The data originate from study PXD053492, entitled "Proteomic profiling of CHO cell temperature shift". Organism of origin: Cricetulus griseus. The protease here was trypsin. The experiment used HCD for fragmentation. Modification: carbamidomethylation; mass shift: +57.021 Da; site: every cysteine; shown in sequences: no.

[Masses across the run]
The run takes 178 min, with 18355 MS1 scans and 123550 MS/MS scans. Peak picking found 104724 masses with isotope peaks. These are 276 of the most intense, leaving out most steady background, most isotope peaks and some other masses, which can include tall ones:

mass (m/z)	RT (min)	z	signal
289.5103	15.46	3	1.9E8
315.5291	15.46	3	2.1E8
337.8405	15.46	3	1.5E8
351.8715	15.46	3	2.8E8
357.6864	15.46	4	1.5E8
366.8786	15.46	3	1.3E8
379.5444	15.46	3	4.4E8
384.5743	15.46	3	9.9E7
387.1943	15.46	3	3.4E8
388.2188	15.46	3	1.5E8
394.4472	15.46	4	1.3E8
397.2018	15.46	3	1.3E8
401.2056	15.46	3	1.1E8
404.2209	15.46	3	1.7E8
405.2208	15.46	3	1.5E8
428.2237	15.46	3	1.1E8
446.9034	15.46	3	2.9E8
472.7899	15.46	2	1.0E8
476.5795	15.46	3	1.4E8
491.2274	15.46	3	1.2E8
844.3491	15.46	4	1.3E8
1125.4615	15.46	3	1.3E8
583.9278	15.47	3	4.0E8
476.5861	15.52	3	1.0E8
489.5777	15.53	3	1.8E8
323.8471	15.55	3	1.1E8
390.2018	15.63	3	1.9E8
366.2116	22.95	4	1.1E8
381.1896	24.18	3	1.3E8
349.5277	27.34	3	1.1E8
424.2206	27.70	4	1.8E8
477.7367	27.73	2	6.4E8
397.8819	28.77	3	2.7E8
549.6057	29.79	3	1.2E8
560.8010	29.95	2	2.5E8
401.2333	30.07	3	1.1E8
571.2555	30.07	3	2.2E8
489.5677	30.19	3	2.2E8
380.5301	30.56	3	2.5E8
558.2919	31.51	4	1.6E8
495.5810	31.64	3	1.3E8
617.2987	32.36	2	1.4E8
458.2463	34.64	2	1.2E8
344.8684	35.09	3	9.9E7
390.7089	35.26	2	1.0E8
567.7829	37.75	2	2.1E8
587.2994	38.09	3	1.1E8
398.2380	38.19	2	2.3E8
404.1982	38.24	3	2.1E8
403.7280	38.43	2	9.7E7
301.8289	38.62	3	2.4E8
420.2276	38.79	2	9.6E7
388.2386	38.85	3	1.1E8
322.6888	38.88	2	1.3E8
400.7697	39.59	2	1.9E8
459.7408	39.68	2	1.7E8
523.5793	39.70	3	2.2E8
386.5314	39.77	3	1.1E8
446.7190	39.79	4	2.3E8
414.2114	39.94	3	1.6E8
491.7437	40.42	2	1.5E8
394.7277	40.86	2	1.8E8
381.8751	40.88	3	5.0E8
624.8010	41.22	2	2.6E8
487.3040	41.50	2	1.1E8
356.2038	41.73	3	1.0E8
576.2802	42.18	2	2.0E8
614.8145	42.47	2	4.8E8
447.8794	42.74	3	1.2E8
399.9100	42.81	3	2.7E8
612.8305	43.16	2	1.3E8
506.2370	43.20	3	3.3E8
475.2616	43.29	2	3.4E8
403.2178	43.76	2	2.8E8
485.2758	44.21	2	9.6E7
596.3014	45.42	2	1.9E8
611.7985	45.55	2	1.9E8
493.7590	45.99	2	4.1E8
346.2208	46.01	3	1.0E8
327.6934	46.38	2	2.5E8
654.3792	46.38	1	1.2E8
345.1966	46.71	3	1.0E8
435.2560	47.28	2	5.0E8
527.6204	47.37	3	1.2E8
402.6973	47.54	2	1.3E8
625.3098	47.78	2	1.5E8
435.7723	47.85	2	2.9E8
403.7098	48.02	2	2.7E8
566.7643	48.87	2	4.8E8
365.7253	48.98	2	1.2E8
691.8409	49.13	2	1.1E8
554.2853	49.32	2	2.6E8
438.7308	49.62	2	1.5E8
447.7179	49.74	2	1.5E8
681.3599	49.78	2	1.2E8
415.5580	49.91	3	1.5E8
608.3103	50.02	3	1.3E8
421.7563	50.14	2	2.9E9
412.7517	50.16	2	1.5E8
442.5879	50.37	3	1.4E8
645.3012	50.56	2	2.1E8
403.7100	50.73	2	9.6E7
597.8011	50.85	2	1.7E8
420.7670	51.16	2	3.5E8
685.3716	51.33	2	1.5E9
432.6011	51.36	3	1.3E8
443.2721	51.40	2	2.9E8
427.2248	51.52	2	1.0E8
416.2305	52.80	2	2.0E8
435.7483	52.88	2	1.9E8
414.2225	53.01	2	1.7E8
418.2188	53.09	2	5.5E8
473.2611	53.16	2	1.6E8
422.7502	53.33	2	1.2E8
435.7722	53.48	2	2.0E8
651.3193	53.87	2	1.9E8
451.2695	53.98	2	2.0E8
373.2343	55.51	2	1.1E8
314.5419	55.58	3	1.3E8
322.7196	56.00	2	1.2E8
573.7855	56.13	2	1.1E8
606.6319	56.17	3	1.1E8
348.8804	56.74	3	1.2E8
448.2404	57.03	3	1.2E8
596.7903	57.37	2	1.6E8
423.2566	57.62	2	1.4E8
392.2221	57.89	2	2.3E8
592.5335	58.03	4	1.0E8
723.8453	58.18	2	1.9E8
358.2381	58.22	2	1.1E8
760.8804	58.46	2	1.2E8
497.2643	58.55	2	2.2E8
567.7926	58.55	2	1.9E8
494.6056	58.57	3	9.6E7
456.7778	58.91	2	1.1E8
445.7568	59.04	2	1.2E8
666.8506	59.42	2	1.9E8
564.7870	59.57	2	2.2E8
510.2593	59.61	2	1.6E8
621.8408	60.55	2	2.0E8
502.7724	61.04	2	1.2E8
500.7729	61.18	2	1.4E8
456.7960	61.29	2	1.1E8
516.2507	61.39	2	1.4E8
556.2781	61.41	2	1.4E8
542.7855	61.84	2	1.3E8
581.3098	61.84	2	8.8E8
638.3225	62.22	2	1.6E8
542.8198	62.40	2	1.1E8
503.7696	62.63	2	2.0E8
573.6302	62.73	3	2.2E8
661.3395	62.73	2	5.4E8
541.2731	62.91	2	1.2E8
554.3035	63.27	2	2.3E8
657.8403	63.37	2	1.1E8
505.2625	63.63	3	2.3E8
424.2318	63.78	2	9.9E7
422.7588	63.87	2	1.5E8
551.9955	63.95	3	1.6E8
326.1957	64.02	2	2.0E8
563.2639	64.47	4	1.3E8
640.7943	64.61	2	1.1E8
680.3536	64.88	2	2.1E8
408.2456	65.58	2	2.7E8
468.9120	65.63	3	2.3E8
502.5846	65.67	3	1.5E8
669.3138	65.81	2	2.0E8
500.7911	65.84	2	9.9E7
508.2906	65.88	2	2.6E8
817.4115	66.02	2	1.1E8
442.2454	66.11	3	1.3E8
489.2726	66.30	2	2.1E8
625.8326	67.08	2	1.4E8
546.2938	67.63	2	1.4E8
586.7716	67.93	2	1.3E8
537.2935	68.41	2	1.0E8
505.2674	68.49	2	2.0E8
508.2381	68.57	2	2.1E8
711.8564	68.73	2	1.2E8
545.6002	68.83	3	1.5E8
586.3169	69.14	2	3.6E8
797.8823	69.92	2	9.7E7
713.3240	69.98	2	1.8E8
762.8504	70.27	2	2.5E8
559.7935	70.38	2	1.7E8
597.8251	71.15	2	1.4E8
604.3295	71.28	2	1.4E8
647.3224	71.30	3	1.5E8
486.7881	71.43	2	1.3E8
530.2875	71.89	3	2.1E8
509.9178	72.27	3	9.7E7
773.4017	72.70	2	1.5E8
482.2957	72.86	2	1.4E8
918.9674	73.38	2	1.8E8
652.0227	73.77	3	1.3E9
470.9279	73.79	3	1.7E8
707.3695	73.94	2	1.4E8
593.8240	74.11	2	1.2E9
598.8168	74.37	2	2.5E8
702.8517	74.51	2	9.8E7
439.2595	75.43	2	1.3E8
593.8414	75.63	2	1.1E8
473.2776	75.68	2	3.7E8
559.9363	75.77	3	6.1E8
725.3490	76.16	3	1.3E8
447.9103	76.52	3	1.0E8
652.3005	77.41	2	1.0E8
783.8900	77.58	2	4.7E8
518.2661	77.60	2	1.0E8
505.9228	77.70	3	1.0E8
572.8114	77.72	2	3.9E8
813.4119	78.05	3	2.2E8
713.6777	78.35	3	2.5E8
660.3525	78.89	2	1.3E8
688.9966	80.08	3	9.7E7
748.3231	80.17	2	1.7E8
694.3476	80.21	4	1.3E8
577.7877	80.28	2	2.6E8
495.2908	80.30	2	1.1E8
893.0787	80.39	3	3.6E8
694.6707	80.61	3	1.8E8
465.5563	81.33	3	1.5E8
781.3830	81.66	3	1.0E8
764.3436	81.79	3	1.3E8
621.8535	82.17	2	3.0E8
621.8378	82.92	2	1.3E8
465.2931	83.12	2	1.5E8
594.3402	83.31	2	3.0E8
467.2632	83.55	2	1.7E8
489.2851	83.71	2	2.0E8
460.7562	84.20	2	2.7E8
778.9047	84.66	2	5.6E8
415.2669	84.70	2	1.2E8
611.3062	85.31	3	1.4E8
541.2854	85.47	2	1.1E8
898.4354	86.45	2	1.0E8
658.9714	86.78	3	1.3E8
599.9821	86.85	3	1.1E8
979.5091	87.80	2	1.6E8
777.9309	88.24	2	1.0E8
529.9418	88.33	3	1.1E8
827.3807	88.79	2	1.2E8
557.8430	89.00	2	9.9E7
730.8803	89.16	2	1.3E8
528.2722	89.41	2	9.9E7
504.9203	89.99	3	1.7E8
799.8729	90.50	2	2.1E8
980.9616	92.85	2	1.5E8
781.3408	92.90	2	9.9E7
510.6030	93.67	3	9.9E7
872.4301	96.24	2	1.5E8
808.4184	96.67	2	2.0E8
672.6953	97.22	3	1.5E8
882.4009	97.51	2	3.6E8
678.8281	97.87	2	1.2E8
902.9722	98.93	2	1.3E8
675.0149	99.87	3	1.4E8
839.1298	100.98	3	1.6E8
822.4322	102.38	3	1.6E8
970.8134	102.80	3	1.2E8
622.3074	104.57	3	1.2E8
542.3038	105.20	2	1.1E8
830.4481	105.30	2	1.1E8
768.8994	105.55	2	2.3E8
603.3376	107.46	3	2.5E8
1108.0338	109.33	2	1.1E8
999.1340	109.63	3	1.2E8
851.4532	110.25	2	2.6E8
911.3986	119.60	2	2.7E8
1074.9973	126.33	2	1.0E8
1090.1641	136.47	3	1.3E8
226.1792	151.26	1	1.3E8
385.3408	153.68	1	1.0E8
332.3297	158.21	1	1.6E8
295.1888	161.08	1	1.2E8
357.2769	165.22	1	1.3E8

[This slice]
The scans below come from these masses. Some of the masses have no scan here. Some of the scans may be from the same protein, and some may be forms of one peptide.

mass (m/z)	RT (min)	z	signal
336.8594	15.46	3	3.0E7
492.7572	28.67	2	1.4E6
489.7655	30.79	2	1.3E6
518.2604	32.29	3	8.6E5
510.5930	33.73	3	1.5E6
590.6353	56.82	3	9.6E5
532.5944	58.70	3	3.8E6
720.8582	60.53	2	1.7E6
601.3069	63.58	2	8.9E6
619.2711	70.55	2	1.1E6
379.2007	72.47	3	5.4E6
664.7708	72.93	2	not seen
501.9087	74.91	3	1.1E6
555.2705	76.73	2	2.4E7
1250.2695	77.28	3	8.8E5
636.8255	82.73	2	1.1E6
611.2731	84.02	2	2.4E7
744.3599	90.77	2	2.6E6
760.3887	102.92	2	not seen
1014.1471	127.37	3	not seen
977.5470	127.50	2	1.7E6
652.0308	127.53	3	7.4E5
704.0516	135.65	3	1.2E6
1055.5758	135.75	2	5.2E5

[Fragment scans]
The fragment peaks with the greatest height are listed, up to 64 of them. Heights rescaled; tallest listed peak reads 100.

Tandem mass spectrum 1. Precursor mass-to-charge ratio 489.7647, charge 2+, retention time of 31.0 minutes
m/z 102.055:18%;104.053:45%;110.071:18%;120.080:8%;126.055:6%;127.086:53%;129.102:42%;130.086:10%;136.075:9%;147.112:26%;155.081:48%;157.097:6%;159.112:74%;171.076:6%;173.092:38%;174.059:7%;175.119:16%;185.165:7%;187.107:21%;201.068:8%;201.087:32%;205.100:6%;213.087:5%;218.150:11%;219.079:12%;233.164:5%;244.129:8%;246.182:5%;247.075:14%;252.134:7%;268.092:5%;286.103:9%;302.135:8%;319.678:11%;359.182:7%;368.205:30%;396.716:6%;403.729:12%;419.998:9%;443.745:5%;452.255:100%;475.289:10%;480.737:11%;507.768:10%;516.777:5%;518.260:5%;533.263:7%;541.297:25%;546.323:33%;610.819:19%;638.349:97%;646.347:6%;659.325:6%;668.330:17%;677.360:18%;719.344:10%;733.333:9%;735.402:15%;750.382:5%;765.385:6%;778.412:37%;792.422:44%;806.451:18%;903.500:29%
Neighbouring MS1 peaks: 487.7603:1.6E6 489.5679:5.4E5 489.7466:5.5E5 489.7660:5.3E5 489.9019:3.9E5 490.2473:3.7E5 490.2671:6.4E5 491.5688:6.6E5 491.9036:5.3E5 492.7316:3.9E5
Marked peaks:
- 147.112: y1
- 218.150: y2
- 541.297: y5
- 638.349: y6
- 319.678: y6 2+
- 735.402: y7
- 368.205: y7 2+
- 792.422: y8
- 396.716: y8 2+
- 187.107: b2
- 244.129: b3
- 129.102: y1-H2O
- 130.086: y1-NH3
- 159.112: a2
- 252.134: int. GPP
- 518.260: int. PPPPE
- 102.055: imm E
Candidate sequences:
- SVGPPPPEAK, very strong, 99%
Source protein: Protein SCO1 homolog, mitochondrial isoform X2 (LOC100770124, A0A3L7GMK4)

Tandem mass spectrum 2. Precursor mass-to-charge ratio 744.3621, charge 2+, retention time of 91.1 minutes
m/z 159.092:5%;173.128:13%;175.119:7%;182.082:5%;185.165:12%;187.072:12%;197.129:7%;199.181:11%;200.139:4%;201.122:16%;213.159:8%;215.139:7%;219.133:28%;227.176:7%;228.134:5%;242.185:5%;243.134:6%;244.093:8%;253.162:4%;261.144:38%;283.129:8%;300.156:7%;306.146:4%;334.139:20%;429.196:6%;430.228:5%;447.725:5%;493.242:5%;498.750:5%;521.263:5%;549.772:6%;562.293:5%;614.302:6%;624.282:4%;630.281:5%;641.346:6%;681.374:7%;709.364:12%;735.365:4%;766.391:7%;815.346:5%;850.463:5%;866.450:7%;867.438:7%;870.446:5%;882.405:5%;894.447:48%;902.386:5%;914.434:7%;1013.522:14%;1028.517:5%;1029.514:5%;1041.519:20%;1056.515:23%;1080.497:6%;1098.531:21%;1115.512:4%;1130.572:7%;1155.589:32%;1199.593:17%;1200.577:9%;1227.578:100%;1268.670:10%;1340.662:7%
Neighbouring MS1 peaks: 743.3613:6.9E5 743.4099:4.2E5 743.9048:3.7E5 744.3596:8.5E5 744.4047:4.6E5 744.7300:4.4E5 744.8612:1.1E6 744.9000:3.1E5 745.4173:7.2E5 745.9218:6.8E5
Marked peaks:
- 261.144: y2
- 562.293: b4
- 709.364: b5
- 766.391: b6
- 894.447: b7
- 447.725: b7 2+
- 1041.519: b8
- 521.263: b8 2+
- 1098.531: b9
- 549.772: b9 2+
- 1227.578: b10
- 614.302: b10 2+
- 1340.662: b11
- 243.134: y2-H2O
- 429.196: y4-H2O
- 253.162: b2-NH3
- 681.374: a5
- 866.450: a7
- 1013.522: a8
- 735.365: parent-H2O 2+
- 187.072: int. GE
- 300.156: int. GEI
- 334.139: int. FGE
Candidate sequences:
- IREYFGQFGEIE, very strong, 99%
Source protein: Heterogeneous nuclear ribonucleoprotein A/B (Hnrnpab, A0A8C2LKX7)

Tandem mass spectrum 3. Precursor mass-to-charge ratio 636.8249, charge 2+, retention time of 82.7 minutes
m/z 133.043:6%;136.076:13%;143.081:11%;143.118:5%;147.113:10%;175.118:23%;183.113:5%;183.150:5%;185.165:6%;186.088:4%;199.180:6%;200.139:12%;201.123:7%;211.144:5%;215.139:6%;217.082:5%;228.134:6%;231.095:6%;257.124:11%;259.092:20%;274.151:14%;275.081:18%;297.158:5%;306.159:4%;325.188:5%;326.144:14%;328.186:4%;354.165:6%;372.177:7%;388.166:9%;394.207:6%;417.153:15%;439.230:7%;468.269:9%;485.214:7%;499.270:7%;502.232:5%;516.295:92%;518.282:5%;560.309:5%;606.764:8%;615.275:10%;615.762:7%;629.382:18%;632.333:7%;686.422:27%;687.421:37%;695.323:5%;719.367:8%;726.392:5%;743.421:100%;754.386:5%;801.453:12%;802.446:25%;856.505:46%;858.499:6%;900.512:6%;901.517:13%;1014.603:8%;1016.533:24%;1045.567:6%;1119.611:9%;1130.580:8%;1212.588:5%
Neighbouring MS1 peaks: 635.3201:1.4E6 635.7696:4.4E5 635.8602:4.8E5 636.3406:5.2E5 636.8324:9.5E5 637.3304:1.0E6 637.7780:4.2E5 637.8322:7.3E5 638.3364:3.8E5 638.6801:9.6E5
Marked peaks:
- 175.118: y1
- 306.159: y2
- 516.295: y4
- 629.382: y5
- 743.421: y6
- 856.505: y7
- 1016.533: y8
- 1130.580: y9
- 143.081: b2
- 257.124: b3
- 417.153: b4
- 499.270: y4-NH3
- 726.392: y6-NH3
- 183.150: int. IP-CO
- 186.088: int. AN
- 200.139: int. IN-CO
- 211.144: int. IP
- 228.134: int. IN
- 275.081: int. NC
- 325.188: int. NIP
- 388.166: int. NCI
- 133.043: imm C(cam)
Candidate sequences:
- AANCINIPLMR, very strong, 99%
Source protein: Sidoreflexin (Sfxn3, G3IDB0)

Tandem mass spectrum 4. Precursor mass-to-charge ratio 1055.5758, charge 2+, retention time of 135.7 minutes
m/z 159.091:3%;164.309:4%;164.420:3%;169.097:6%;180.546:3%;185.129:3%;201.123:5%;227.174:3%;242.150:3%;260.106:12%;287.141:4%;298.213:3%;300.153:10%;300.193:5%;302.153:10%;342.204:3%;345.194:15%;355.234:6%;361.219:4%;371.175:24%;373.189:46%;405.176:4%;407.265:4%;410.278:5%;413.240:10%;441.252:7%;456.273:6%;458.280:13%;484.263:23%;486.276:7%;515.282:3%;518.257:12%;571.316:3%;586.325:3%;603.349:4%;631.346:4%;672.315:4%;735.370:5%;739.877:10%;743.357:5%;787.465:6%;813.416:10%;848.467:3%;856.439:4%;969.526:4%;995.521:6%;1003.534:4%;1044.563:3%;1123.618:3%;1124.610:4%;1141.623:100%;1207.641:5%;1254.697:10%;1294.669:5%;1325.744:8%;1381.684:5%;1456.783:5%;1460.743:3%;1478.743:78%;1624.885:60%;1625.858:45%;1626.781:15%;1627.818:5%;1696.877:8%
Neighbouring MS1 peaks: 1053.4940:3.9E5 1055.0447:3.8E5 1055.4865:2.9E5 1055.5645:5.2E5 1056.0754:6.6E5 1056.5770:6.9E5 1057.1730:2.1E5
Marked peaks:
- 735.370: y6
- 1044.563: y9
- 1141.623: y10
- 571.316: y10 2+
- 1254.697: y11
- 1325.744: y12
- 1456.783: y13
- 1624.885: y15
- 302.153: b3
- 373.189: b4
- 486.276: b5
- 856.439: b9
- 969.526: b10
- 586.325: y5-H2O
- 1123.618: y10-H2O
- 1124.610: y10-NH3
- 345.194: a4
- 458.280: a5
- 260.106: int. GMA
- 371.175: int. PAMA
- 407.265: int. IPPV
- 441.252: int. PVIM
Candidate sequences:
- IGMAIPAMAIPPVIMNTLEK, very strong, 99%
Source protein: Sidoreflexin (Sfxn3, G3IDB0)

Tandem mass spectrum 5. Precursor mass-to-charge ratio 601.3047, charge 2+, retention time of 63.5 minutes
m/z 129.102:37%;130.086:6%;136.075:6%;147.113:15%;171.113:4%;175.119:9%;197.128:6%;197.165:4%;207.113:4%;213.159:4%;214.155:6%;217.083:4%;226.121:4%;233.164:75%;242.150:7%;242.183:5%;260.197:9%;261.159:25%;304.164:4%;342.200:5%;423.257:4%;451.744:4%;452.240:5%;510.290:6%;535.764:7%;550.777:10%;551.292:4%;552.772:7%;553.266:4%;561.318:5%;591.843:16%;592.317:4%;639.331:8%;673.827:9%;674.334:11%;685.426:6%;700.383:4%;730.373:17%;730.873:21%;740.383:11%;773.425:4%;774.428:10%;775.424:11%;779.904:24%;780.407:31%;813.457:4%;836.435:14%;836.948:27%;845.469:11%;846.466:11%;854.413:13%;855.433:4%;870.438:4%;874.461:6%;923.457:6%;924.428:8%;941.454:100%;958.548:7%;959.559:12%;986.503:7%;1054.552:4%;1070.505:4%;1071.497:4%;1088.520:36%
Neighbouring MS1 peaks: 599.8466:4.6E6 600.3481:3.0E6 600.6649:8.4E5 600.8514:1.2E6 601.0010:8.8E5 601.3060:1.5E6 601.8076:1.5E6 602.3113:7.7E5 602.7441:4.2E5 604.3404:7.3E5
Marked peaks:
- 147.113: y1
- 260.197: y2
- 423.257: y3
- 510.290: y4
- 639.331: y5
- 740.383: y6
- 854.413: y7
- 941.454: y8
- 1088.520: y9
- 261.159: b2
- 129.102: y1-H2O
- 130.086: y1-NH3
- 242.183: y2-H2O
- 924.428: y8-NH3
- 1070.505: y9-H2O
- 1071.497: y9-NH3
- 535.764: y9-H2O 2+
- 233.164: a2
- 217.083: int. ES
- 136.075: imm Y
Candidate sequences:
- IFSNTESYLK, very strong, 99%
Source protein: Nuclear cap-binding protein subunit 1 (Ncbp1, A0A8C2MCE4)

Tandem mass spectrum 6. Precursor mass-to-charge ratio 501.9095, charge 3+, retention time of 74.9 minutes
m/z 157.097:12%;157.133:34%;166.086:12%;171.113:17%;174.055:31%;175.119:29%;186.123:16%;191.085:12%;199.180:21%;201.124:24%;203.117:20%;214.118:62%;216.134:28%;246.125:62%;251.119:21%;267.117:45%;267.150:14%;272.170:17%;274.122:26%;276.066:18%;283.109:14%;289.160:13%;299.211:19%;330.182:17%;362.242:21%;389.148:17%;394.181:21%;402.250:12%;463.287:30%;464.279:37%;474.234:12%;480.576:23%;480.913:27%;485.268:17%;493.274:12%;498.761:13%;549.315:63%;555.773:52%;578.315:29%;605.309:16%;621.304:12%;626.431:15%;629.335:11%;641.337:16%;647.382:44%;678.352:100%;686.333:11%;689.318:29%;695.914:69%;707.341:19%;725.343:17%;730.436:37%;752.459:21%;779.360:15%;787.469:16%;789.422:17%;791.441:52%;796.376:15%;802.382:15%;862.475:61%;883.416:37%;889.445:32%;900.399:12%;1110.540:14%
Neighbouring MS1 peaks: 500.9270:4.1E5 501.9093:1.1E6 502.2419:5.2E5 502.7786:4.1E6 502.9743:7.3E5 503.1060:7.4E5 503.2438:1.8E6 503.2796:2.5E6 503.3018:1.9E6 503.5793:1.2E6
Marked peaks:
- 362.242: y3
- 463.287: y4
- 578.315: y5
- 796.376: y6
- 883.416: y7
- 498.761: y8 2+
- 1110.540: y10
- 555.773: y10 2+
- 605.309: y11 2+
- 394.181: b3
- 621.304: b6
- 779.360: y6-NH3
- 330.182: b3-CH4SO
- 267.117: a2
- 480.576: parent-CH4SO 3+
- 480.913: parent-CH4SO 3+ M+1
Candidate sequences:
- M(+15.99)FVGGLSW(+31.99)DTSKK, strong, 90%
Source protein: Heterogeneous nuclear ribonucleoprotein A/B (Hnrnpab, A0A8C2LKX7)

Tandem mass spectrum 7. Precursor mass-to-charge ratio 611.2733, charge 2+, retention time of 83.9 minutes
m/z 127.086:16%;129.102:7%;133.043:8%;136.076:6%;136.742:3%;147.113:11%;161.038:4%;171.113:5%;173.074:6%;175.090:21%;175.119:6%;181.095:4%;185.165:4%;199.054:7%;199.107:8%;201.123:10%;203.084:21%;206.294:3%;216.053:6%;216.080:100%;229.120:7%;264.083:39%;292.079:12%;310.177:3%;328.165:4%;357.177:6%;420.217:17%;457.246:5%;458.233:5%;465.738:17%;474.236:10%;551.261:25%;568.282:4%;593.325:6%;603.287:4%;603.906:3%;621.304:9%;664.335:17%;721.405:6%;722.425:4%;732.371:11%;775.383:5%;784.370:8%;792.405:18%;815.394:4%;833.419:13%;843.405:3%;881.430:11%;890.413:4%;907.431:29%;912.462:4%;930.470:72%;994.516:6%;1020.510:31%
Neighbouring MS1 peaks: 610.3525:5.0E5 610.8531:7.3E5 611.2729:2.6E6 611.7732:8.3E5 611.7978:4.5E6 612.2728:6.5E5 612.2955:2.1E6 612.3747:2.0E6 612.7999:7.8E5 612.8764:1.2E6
Marked peaks:
- 147.113: y1
- 310.177: y2
- 457.246: y3
- 732.371: y5
- 833.419: y6
- 930.470: y7
- 465.738: y7 2+
- 292.079: b2
- 129.102: y1-H2O
- 568.282: y4-NH3
- 912.462: y7-H2O
- 133.043: a1
- 264.083: a2
- 474.236: int. PTFQ
- 621.304: int. PTFQF
- 784.370: int. PTFQFY
- 136.076: imm Y
Candidate sequences:
- CMPTFQFYK, very strong, 99%
Source protein: Thioredoxin (Txn, A0A8C2LND3)
Likely also present: AMLDQLMGTSR, 2+, precursor 611.79. Ions: y1 175.119, b2 203.084, y4 420.217, y5 551.261, y7 792.405, y8 907.431, y9 1020.510

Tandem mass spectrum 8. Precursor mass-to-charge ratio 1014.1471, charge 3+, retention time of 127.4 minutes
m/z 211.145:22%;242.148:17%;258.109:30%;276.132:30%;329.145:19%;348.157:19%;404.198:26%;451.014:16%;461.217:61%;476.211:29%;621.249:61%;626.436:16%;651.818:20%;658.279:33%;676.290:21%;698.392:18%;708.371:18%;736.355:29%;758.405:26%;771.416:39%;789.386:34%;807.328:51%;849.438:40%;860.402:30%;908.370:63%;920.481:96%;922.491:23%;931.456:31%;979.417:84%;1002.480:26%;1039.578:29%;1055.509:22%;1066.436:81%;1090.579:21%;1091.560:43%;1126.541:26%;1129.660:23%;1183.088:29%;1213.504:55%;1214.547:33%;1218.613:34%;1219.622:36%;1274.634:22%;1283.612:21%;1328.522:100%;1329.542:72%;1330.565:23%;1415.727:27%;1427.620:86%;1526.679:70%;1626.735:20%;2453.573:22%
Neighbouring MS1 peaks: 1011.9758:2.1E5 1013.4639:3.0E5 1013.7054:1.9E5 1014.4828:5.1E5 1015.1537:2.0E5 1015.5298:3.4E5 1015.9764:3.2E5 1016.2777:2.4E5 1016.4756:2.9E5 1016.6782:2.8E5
Marked peaks:
- 404.198: y3
- 461.217: y4
- 621.249: y5
- 807.328: y6
- 908.370: y7
- 979.417: y8
- 1066.436: y9
- 1213.504: y10
- 1328.522: y11
- 1427.620: y12
- 1526.679: y13
- 1055.509: y19 2+
- 1126.541: y21 2+
- 1183.088: y22 2+
- 1218.613: y23 2+
- 348.157: b3
- 476.211: b4
- 676.290: b6
- 789.386: b7
- 860.402: b8
- 931.456: b9
- 1002.480: b10
- 651.818: b13 2+
- 1415.727: b14
- 708.371: b14 2+
- 1274.634: y24-NH3 2+
- 658.279: b6-H2O
- 258.109: int. QE
- 276.132: int. FQ
- 329.145: int. QEA
Candidate sequences:
- EAFQEALAAAGDKLVVVDFSATWCGPCK, very strong, 99%
Source protein: Thioredoxin (Txn, A0A8C2LND3)

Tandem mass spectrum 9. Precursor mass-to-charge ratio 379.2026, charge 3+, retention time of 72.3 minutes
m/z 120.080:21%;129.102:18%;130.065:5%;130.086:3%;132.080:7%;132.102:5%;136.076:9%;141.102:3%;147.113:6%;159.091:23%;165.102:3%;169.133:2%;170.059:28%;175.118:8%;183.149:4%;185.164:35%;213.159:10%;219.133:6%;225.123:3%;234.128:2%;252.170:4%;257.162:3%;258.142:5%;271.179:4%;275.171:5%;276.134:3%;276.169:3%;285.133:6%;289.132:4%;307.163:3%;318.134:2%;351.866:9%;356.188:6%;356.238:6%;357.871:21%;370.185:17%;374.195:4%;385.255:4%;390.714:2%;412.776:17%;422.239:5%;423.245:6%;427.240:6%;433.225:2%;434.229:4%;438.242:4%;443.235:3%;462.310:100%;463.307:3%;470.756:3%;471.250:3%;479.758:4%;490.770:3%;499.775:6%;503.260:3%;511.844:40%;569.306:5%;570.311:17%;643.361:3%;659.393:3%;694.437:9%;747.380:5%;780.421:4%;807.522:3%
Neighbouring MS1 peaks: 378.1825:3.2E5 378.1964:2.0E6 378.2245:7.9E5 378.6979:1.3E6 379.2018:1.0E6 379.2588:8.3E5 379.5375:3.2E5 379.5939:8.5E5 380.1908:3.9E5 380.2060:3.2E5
Marked peaks:
- 132.102: y1
- 219.133: y2
- 356.188: y3
- 503.260: y4
- 747.380: y6
- 374.195: y6 2+
- 438.242: y7 2+
- 780.421: b6
- 390.714: b6 2+
- 357.871: parent-CH4SO 3+
- 120.080: imm F
Candidate sequences:
- M(+15.99)IKPFFHSL, moderate, 80%
Source protein: Thioredoxin (Txn, A0A8C2LND3), if the peptide is right

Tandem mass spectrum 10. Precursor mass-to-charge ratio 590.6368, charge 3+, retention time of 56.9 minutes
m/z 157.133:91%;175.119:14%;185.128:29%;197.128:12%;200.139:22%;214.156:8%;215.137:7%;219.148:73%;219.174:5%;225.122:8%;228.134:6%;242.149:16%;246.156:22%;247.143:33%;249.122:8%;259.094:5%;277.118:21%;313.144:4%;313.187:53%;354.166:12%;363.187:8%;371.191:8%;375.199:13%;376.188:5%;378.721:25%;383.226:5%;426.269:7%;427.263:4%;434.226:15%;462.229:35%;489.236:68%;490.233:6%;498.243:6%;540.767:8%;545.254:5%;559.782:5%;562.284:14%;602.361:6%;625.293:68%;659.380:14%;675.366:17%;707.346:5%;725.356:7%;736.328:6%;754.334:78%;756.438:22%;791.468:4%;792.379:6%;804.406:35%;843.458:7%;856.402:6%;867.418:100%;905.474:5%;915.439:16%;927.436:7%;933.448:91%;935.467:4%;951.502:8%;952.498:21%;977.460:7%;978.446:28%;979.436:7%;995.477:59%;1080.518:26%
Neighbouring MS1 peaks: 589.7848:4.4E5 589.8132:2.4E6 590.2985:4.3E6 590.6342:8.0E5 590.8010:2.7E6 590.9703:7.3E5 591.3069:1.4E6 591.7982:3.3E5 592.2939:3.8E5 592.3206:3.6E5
Marked peaks:
- 175.119: y1
- 602.361: y6
- 659.380: y7
- 756.438: y8
- 378.721: y8 2+
- 843.458: y9
- 725.356: b7
- 363.187: b7 2+
- 856.402: b8
- 927.436: b9
- 707.346: b7-H2O
Candidate sequences:
- SNLHSSVMASPGGLSAVR, strong, 90%
Source protein: Anillin (Anln, A0A9J7JNQ8)
Likely also present: AIQLEYSEAR, 2+, precursor 590.30. Ions: b2 185.128, y2 246.156, b3 313.187, y3 375.199, b4 426.269, y4 462.229, y5 625.293, y6 754.334, y7 867.418, y8 995.477

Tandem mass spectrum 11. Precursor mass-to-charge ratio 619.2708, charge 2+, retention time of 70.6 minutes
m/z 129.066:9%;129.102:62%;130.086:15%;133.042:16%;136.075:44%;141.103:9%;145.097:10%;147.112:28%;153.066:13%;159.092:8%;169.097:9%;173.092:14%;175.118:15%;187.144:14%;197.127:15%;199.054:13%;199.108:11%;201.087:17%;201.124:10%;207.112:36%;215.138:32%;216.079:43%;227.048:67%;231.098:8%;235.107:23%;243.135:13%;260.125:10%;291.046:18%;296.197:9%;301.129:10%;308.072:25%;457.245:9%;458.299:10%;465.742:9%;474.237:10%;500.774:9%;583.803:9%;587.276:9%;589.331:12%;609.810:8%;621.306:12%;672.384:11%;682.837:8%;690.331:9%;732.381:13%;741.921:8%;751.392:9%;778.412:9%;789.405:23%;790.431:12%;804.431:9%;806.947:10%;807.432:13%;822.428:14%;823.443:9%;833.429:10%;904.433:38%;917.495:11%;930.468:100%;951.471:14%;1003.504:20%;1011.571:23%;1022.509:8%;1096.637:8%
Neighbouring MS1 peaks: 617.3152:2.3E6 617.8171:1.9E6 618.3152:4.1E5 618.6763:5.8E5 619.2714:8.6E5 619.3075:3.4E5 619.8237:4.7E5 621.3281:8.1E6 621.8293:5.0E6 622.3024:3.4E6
Against scan 7, the neutral mass is about 16.00 Da heavier. Recurring here: that scan's y1, y3, y5, y6, y7 and y7 2+. Shifted by that mass: that scan's b2 to 308.072.
Marked peaks:
- 147.112: y1
- 457.245: y3
- 732.381: y5
- 833.429: y6
- 930.468: y7
- 465.742: y7 2+
- 308.072: b2
- 129.102: y1-H2O
- 130.086: y1-NH3
- 133.042: a1
- 587.276: parent-CH4SO 2+
- 474.237: int. PTFQ
- 621.306: int. PTFQF
- 136.075: imm Y
Candidate sequences:
- CM(+15.99)PTFQFYK, very strong, 99%
Source protein: Thioredoxin (Txn, A0A8C2LND3)

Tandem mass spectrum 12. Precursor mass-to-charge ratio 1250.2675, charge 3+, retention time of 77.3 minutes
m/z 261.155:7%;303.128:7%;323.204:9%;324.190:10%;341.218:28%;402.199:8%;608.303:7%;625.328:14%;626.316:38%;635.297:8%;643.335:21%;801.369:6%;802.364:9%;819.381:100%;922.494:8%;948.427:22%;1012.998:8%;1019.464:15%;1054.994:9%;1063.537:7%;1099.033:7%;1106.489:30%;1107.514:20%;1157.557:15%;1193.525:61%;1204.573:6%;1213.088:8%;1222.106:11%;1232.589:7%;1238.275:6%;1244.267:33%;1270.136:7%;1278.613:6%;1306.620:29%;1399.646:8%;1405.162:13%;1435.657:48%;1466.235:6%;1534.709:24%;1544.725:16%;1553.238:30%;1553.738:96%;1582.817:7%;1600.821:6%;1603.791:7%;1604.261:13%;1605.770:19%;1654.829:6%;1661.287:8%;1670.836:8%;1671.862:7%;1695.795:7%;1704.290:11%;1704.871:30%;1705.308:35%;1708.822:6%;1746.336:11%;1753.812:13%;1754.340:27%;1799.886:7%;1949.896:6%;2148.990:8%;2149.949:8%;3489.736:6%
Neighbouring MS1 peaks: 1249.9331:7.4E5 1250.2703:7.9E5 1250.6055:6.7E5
Marked peaks:
- 261.155: y2
- 635.297: y6
- 819.381: y8
- 948.427: y9
- 1019.464: y10
- 1106.489: y11
- 1193.525: y12
- 1306.620: y13
- 1435.657: y14
- 1534.709: y15
- 1605.770: y16
- 1949.896: y19
- 2149.949: y21
- 1405.162: y27 2+
- 1553.738: y30 2+
- 1604.261: y31 2+
- 1661.287: y32 2+
- 1754.340: y34 2+
- 341.218: b3
- 643.335: b6
- 1670.836: b16
- 1799.886: b17
- 1157.557: b22 2+
- 1222.106: b23 2+
- 1278.613: b24 2+
- 801.369: y8-H2O
- 802.364: y8-NH3
- 1544.725: y30-H2O 2+
- 1695.795: y33-H2O 2+
- 323.204: b3-H2O
- 324.190: b3-NH3
- 625.328: b6-H2O
- 626.316: b6-NH3
- 922.494: b9-H2O
- 1582.817: b15-NH3
- 1012.998: b19-H2O 2+
- 1099.033: b21-H2O 2+
- 1213.088: b23-H2O 2+
- 1270.136: b24-NH3 2+
- 1244.267: parent-H2O 3+
- 303.128: int. SNT
- 402.199: int. VSNT
Candidate sequences:
- QIVSNTPSISETDKVAEN(+0.98)QTAVEISSAEPSGSTENK, moderate, 65%
- QIVSNTPSISETDKVAENQ(+0.98)TAVEISSAEPSGSTENK, very weak, 25%
Positional isomers that this scan does not fully resolve.
Source protein: Anillin (Anln, A0A9J7JNQ8)

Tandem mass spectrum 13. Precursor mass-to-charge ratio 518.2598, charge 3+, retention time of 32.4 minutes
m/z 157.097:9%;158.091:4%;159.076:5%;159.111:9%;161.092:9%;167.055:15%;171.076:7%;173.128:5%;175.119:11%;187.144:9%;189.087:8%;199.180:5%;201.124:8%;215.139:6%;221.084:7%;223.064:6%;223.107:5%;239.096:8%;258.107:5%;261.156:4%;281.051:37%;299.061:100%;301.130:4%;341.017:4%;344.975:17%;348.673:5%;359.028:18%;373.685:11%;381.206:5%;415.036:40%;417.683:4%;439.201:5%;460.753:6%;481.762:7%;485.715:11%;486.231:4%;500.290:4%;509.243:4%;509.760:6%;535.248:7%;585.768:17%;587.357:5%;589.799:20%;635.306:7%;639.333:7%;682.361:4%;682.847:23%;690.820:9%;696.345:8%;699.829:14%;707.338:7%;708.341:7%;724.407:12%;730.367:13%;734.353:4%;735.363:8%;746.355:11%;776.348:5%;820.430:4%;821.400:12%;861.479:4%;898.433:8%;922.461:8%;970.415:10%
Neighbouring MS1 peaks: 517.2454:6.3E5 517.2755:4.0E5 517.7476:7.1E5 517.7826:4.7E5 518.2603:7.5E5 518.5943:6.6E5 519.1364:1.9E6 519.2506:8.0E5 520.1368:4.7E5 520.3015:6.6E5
Marked peaks:
- 175.119: y1
- 587.357: y5
- 724.407: y6
- 481.762: y8 2+
- 589.799: y10 2+
- 639.333: y11 2+
- 682.847: y12 2+
- 189.087: b2
- 158.091: y1-NH3
- 171.076: b2-H2O
- 258.107: b3-H2O
- 161.092: a2
Candidate sequences:
- STSVTDTHHVELAR, very strong, 99%
Source protein: Protein-serine/threonine kinase (Bckdk, A0A3L7I1E7)

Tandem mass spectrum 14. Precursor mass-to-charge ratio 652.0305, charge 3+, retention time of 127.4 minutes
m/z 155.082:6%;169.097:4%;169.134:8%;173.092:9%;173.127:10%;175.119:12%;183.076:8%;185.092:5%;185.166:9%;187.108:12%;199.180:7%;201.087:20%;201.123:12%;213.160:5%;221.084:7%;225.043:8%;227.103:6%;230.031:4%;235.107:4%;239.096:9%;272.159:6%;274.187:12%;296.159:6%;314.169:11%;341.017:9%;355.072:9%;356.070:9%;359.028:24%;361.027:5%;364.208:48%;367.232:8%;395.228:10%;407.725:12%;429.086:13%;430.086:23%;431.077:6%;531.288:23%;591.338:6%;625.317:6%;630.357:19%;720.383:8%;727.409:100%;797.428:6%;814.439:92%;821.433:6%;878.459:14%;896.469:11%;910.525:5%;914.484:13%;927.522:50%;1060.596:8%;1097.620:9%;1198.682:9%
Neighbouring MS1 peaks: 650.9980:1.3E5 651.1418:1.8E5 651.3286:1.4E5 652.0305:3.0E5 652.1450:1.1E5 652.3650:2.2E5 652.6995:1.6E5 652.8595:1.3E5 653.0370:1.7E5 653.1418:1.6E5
Marked peaks:
- 175.119: y1
- 274.187: y2
- 531.288: y4
- 630.357: y5
- 727.409: y6
- 364.208: y6 2+
- 814.439: y7
- 407.725: y7 2+
- 927.522: y8
- 1097.620: y10
- 1198.682: y11
- 201.087: b2
- 314.169: b3
- 914.484: b9
- 183.076: b2-H2O
- 296.159: b3-H2O
- 395.228: b4-H2O
- 625.317: b6-H2O
- 896.469: b9-H2O
- 173.092: a2
- 173.127: int. LS-CO
- 185.092: int. SP
- 185.166: int. LV-CO
- 201.123: int. LS
- 213.160: int. LV
- 272.159: int. LTG
Candidate sequences:
- EALVETLTGILSPVQEVR, very strong, 99%
Source protein: Importin-9 isoform X1 (Ipo9, A0A9J7G467)

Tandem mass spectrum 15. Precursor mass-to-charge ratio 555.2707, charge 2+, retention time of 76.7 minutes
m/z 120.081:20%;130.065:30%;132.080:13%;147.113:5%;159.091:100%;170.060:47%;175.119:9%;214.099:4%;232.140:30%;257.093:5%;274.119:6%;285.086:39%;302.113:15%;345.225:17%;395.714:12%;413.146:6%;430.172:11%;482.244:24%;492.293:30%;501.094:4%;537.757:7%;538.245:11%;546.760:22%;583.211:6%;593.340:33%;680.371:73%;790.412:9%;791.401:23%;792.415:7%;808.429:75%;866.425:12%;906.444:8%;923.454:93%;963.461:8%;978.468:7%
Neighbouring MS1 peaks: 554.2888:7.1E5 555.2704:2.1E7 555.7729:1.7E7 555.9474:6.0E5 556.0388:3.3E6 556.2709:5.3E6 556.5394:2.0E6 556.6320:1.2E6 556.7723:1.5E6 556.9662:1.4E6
Marked peaks:
- 175.119: y1
- 232.140: y2
- 345.225: y3
- 492.293: y4
- 593.340: y5
- 680.371: y6
- 808.429: y7
- 923.454: y8
- 302.113: b2
- 430.172: b3
- 790.412: y7-H2O
- 791.401: y7-NH3
- 395.714: y7-H2O 2+
- 413.146: b3-NH3
- 274.119: a2
- 546.760: parent-NH3 2+
- 120.081: imm F
- 159.091: imm W
Candidate sequences:
- WDQSTFLGR, very strong, 99%
Source protein: Sidoreflexin (Sfxn3, G3IDB0)

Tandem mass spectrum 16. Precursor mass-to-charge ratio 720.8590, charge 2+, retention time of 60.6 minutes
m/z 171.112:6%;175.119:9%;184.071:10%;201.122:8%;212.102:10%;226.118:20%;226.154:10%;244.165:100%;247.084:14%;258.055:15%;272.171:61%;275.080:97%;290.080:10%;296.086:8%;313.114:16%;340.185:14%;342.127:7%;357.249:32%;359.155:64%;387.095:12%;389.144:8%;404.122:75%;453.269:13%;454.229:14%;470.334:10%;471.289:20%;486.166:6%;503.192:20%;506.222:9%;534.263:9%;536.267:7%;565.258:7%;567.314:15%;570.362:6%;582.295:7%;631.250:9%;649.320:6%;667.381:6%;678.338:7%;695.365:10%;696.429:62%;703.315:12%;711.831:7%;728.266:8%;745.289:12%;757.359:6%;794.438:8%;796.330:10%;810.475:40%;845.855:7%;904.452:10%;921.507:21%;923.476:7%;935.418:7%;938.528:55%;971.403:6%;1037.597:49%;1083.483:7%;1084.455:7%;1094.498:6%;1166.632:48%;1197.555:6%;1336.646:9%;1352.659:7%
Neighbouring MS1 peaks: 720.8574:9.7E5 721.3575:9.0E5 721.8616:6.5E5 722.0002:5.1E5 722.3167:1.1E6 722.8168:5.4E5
Marked peaks:
- 244.165: y2
- 357.249: y3
- 470.334: y4
- 696.429: y6
- 810.475: y7
- 938.528: y8
- 1037.597: y9
- 1166.632: y10
- 275.080: b2
- 404.122: b3
- 503.192: b4
- 631.250: b5
- 745.289: b6
- 1197.555: b10
- 226.154: y2-H2O
- 921.507: y8-NH3
- 258.055: b2-NH3
- 387.095: b3-NH3
- 486.166: b4-NH3
- 728.266: b6-NH3
- 247.084: a2
- 212.102: int. NP
- 290.080: int. CE
- 340.185: int. PEL
- 453.269: int. PELL
- 454.229: int. NPEL
Candidate sequences:
- NCEVQNPELLPK, very strong, 99%
Source protein: Anillin (Anln, A0A9J7JNQ8)
Likely also present: KYEDICPSTHNMDVPNIK, 3+, precursor 721.00. Ions: y4 471.289, y5 570.362, b5 649.320, y12 1352.659

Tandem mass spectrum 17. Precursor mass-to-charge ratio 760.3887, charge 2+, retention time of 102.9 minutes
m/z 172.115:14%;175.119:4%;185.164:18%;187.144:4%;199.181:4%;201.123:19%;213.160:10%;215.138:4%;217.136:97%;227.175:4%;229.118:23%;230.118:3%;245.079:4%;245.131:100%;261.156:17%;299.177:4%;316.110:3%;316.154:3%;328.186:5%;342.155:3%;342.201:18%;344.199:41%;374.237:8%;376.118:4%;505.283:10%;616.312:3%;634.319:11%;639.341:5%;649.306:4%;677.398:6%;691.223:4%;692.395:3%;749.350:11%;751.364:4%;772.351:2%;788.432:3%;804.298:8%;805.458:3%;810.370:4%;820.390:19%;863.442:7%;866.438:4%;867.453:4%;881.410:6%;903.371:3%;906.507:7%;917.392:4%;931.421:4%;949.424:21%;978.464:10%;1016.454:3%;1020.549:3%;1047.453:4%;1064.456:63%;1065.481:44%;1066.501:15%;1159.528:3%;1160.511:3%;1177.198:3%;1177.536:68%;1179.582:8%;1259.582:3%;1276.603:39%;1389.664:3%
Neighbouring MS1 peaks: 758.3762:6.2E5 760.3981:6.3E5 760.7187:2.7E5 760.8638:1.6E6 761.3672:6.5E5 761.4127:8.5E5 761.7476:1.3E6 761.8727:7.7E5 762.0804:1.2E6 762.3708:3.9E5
Marked peaks:
- 175.119: y1
- 649.306: y5
- 863.442: y7
- 978.464: y8
- 229.118: b2
- 342.201: b3
- 201.123: a2
Candidate sequences:
- DILLSDLTNCTVR, very strong, 98%
Source protein: Tubulin-specific chaperone C (Tbcc, A0A3L7IKZ1)

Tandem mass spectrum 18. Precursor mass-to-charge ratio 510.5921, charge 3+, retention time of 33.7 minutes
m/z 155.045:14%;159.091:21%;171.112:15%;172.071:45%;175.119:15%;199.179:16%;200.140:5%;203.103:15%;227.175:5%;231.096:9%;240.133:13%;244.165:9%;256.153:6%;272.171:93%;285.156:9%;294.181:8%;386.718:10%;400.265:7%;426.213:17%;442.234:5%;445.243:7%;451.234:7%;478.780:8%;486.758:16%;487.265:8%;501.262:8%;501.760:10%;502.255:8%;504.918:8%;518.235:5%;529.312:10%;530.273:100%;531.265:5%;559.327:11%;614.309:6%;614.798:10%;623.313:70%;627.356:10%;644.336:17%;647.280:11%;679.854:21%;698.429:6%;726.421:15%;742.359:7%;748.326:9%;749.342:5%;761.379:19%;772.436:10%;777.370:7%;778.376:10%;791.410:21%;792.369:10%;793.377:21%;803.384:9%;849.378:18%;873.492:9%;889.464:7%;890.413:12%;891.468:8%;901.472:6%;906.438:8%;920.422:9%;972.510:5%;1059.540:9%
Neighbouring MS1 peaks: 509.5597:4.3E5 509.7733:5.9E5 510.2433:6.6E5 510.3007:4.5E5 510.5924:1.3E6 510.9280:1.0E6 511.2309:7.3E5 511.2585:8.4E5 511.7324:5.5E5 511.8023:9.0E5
Marked peaks:
- 175.119: y1
- 272.171: y2
- 400.265: y3
- 529.312: y4
- 644.336: y5
- 772.436: y6
- 386.718: y6 2+
- 901.472: y7
- 451.234: y7 2+
- 972.510: y8
- 486.758: y8 2+
- 1059.540: y9
- 530.273: y9 2+
- 623.313: y10 2+
- 679.854: y11 2+
- 172.071: b2
- 285.156: b3
- 256.153: y4-H2O 2+
- 442.234: y7-H2O 2+
- 614.309: y10-H2O 2+
- 614.798: y10-NH3 2+
- 155.045: b2-NH3
- 504.918: parent-NH3 3+
- 501.262: int. KDEK
- 159.091: imm W
Candidate sequences:
- GNLWSAEKDEKPR, very strong, 99%
Source protein: Anillin (Anln, A0A9J7JNQ8)

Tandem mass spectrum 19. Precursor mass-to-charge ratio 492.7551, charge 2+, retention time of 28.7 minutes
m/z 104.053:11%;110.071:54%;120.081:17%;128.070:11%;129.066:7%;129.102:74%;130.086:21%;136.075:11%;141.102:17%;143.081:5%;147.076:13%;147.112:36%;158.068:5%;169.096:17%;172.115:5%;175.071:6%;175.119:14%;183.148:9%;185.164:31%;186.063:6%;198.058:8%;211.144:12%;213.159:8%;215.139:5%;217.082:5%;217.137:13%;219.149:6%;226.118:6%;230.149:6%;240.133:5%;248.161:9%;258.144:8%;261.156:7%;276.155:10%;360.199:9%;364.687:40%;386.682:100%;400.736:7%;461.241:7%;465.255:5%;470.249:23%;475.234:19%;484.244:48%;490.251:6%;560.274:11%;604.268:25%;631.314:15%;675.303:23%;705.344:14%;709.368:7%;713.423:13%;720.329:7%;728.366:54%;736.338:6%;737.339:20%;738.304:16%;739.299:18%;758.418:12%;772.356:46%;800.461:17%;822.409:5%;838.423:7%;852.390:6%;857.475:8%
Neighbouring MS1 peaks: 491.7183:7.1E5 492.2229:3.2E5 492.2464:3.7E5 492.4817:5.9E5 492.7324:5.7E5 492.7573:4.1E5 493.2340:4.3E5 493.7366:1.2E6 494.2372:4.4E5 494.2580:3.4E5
Marked peaks:
- 175.119: y1
- 360.199: y3
- 604.268: y5
- 675.303: y6
- 772.356: y7
- 386.682: y7 2+
- 213.159: b2
- 185.164: a2
- 484.244: parent-NH3 2+
Candidate sequences:
- LVPAEDGQR, very strong, 99%
Source protein: Ras-related protein Rab-3 (LOC100755455, A0A9J7FSM1)

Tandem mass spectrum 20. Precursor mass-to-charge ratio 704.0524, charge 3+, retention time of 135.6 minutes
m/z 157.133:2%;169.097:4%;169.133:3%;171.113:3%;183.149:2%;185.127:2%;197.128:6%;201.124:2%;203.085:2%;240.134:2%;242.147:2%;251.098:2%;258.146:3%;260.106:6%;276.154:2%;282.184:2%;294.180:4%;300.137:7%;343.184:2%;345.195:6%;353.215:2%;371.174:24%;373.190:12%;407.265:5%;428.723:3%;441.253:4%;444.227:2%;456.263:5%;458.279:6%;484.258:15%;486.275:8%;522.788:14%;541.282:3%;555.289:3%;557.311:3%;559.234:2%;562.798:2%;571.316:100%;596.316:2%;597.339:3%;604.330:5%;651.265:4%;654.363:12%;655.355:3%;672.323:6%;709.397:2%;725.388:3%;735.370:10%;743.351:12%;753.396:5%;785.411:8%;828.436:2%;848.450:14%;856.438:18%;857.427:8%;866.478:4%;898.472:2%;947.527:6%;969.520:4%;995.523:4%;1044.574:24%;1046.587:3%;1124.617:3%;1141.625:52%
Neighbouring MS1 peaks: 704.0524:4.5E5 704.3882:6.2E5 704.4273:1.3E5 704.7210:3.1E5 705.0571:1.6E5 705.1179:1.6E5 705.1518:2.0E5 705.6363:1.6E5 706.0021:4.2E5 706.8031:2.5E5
Same neutral mass as scan 4, in a different charge state and at about the same time. Recurring here: that scan's b4, b5, b9, b10, y6, y9, y10 and y10 2+.
Marked peaks:
- 276.154: y2
- 604.330: y5
- 735.370: y6
- 848.450: y7
- 947.527: y8
- 1044.574: y9
- 522.788: y9 2+
- 1141.625: y10
- 571.316: y10 2+
- 171.113: b2
- 373.190: b4
- 486.275: b5
- 654.363: b7
- 785.411: b8
- 856.438: b9
- 969.520: b10
- 258.146: y2-H2O
- 1124.617: y10-NH3
- 562.798: y10-NH3 2+
- 345.195: a4
- 458.279: a5
- 157.133: int. AI-CO
- 169.097: int. PA
- 169.133: int. PV-CO
- 185.127: int. AI
- 197.128: int. PV
- 203.085: int. MA
- 260.106: int. GMA
- 294.180: int. PPV
- 300.137: int. PAM
- 353.215: int. AIPA
- 371.174: int. PAMA
- 407.265: int. IPPV
- 441.253: int. PVIM
- 484.258: int. PAMAI
Candidate sequences:
- IGMAIPAMAIPPVIMNTLEK, very strong, 99%
Source protein: Sidoreflexin (Sfxn3, G3IDB0)

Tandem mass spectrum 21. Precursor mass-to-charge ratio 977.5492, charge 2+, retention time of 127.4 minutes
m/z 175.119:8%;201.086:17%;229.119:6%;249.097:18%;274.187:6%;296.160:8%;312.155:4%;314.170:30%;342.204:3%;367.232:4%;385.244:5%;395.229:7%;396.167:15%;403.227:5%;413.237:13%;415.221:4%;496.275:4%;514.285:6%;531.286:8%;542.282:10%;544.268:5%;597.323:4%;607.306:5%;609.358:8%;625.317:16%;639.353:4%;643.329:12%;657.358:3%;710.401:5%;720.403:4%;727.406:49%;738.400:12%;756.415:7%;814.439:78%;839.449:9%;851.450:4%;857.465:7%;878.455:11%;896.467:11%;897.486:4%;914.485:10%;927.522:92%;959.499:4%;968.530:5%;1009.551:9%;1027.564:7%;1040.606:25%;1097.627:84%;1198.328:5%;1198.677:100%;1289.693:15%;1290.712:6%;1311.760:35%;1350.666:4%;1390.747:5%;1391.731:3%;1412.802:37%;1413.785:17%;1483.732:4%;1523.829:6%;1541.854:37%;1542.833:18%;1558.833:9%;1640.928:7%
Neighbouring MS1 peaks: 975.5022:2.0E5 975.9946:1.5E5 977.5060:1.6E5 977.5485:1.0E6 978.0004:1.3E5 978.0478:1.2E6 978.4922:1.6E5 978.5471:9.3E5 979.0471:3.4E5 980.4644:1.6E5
The same neutral mass as scan 14, at another charge and at about the same time. The peaks in common include that scan's y1, y2, y4, y6, y7, y8, y10 and y11.
Marked peaks:
- 175.119: y1
- 274.187: y2
- 403.227: y3
- 531.286: y4
- 727.406: y6
- 814.439: y7
- 927.522: y8
- 1040.606: y9
- 1097.627: y10
- 1198.677: y11
- 1311.760: y12
- 1412.802: y13
- 1541.854: y14
- 1640.928: y15
- 201.086: b2
- 314.170: b3
- 413.237: b4
- 542.282: b5
- 643.329: b6
- 756.415: b7
- 857.465: b8
- 914.485: b9
- 1027.564: b10
- 1523.829: y14-H2O
- 296.160: b3-H2O
- 395.229: b4-H2O
- 625.317: b6-H2O
- 738.400: b7-H2O
- 839.449: b8-H2O
- 896.467: b9-H2O
- 1009.551: b10-H2O
- 385.244: a4
- 514.285: a5
- 968.530: parent-H2O 2+
- 229.119: int. VE
- 342.204: int. LVE
Candidate sequences:
- EALVETLTGILSPVQEVR, strong, 90%
Source protein: Importin-9 isoform X1 (Ipo9, A0A9J7G467)

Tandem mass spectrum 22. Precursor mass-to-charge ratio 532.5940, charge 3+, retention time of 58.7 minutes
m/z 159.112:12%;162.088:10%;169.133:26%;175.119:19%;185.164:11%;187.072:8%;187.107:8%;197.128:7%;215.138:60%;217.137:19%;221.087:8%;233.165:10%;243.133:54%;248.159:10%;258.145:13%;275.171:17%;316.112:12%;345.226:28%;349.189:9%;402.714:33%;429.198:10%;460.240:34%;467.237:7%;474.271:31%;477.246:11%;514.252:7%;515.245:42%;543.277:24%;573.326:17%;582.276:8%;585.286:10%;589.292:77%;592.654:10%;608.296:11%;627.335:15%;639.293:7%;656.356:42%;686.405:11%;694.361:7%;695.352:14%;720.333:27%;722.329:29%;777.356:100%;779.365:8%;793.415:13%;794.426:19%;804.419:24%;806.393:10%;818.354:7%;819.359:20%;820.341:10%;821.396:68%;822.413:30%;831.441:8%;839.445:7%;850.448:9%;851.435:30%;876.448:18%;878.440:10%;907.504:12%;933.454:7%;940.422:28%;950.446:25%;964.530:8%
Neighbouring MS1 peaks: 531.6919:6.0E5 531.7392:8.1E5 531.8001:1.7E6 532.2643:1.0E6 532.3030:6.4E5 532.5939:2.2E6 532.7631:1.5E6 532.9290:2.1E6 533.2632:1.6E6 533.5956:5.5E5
Marked peaks:
- 175.119: y1
- 345.226: y3
- 474.271: y4
- 589.292: y5
- 720.333: y6
- 777.356: y7
- 940.422: y8
- 543.277: b5
- 656.356: b6
- 876.448: b8
- 316.112: int. GEE
- 429.198: int. GEEI
Candidate sequences:
- VKGEEIYGMDEGIR, very strong, 99%
Source protein: Importin-9 isoform X1 (Ipo9, A0A9J7G467)

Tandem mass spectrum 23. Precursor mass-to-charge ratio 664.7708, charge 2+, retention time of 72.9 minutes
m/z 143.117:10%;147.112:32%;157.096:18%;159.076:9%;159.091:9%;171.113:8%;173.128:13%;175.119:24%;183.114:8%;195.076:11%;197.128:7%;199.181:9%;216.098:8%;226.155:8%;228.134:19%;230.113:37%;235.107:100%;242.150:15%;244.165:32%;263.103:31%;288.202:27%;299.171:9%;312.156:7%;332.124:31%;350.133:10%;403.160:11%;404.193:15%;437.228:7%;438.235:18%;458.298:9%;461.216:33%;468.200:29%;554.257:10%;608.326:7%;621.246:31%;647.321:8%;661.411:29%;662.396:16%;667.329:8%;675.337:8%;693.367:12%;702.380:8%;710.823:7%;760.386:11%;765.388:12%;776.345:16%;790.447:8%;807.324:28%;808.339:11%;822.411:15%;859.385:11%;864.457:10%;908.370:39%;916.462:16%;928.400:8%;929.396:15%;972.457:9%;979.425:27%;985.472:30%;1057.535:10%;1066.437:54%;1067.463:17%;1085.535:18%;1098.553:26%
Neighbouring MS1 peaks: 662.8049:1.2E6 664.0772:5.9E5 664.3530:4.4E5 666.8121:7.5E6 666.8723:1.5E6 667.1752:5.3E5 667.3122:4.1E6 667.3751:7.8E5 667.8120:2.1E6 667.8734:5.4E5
Against scan 8, this peptide measures about 1711.89 Da lighter. Shared peaks include that scan's y3, y4, y5, y6, y7 and y9.
Marked peaks:
- 147.112: y1
- 404.193: y3
- 461.216: y4
- 621.246: y5
- 807.324: y6
- 908.370: y7
- 1066.437: y9
- 263.103: b2
- 350.133: b3
- 332.124: b3-H2O
- 403.160: b4-H2O
- 235.107: a2
- 159.091: imm W
Candidate sequences:
- DFSATWCGPCK, very strong, 98%
Source protein: Thioredoxin (Txn, A0A8C2LND3)

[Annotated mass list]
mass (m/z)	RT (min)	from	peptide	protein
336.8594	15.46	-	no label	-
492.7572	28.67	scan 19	LVPAEDGQR	Ras-related protein Rab-3 (A0A9J7FSM1)
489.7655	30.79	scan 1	SVGPPPPEAK	Protein SCO1 homolog, mitochondrial isoform X2 (A0A3L7GMK4)
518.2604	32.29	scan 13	STSVTDTHHVELAR	Bckdk
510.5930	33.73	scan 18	GNLWSAEKDEKPR	Anln
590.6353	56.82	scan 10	SNLHSSVMASPGGLSAVR	Anln
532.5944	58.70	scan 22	VKGEEIYGMDEGIR	Ipo9
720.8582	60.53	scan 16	NCEVQNPELLPK	Anln
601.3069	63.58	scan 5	IFSNTESYLK	Ncbp1
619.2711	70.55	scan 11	CM(+15.99)PTFQFYK	Txn
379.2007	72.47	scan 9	M(+15.99)IKPFFHSL (uncertain)	Txn, if the peptide is right
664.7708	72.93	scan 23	DFSATWCGPCK	Txn
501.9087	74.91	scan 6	M(+15.99)FVGGLSW(+31.99)DTSKK	Hnrnpab
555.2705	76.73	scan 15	WDQSTFLGR	Sfxn3
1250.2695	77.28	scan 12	QIVSNTPSISETDKVAEN(+0.98)QTAVEISSAEPSGSTENK (site uncertain)	Anln
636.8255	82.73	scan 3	AANCINIPLMR	Sfxn3
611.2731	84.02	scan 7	CMPTFQFYK	Txn
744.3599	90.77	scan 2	IREYFGQFGEIE	Hnrnpab
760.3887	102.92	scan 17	DILLSDLTNCTVR	Tbcc
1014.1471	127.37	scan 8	EAFQEALAAAGDKLVVVDFSATWCGPCK	Txn
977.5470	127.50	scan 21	EALVETLTGILSPVQEVR	Ipo9
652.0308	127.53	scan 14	EALVETLTGILSPVQEVR	Ipo9
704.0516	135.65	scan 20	IGMAIPAMAIPPVIMNTLEK	Sfxn3
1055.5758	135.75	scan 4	IGMAIPAMAIPPVIMNTLEK	Sfxn3

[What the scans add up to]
- Scans 2 and 6: 2 peptides of Heterogeneous nuclear ribonucleoprotein A/B (Hnrnpab, A0A8C2LKX7). These scans cover residues 77-89 and 175-186 of its 334 residues.
- Scans 3, 4, 15 and 20: 3 peptides of Sidoreflexin (Sfxn3, G3IDB0). These scans cover residues 15-23, 186-196 and 233-252 of its 321 residues.
- Scans 7, 8, 11 and 23: 3 peptides of Thioredoxin (Txn, A0A8C2LND3). These scans cover residues 9-36 and 73-81 of its 105 residues. Scan 9 may belong here too.
- Scans 10, 12, 16 and 18: 4 peptides of Anillin (Anln, A0A9J7JNQ8). These scans cover residues 308-319, 444-456, 477-512 and 915-932 of its 1139 residues.
- Scans 14, 21 and 22: 2 peptides of Importin-9 isoform X1 (Ipo9, A0A9J7G467). These scans cover residues 23-40 and 883-896 of its 1042 residues.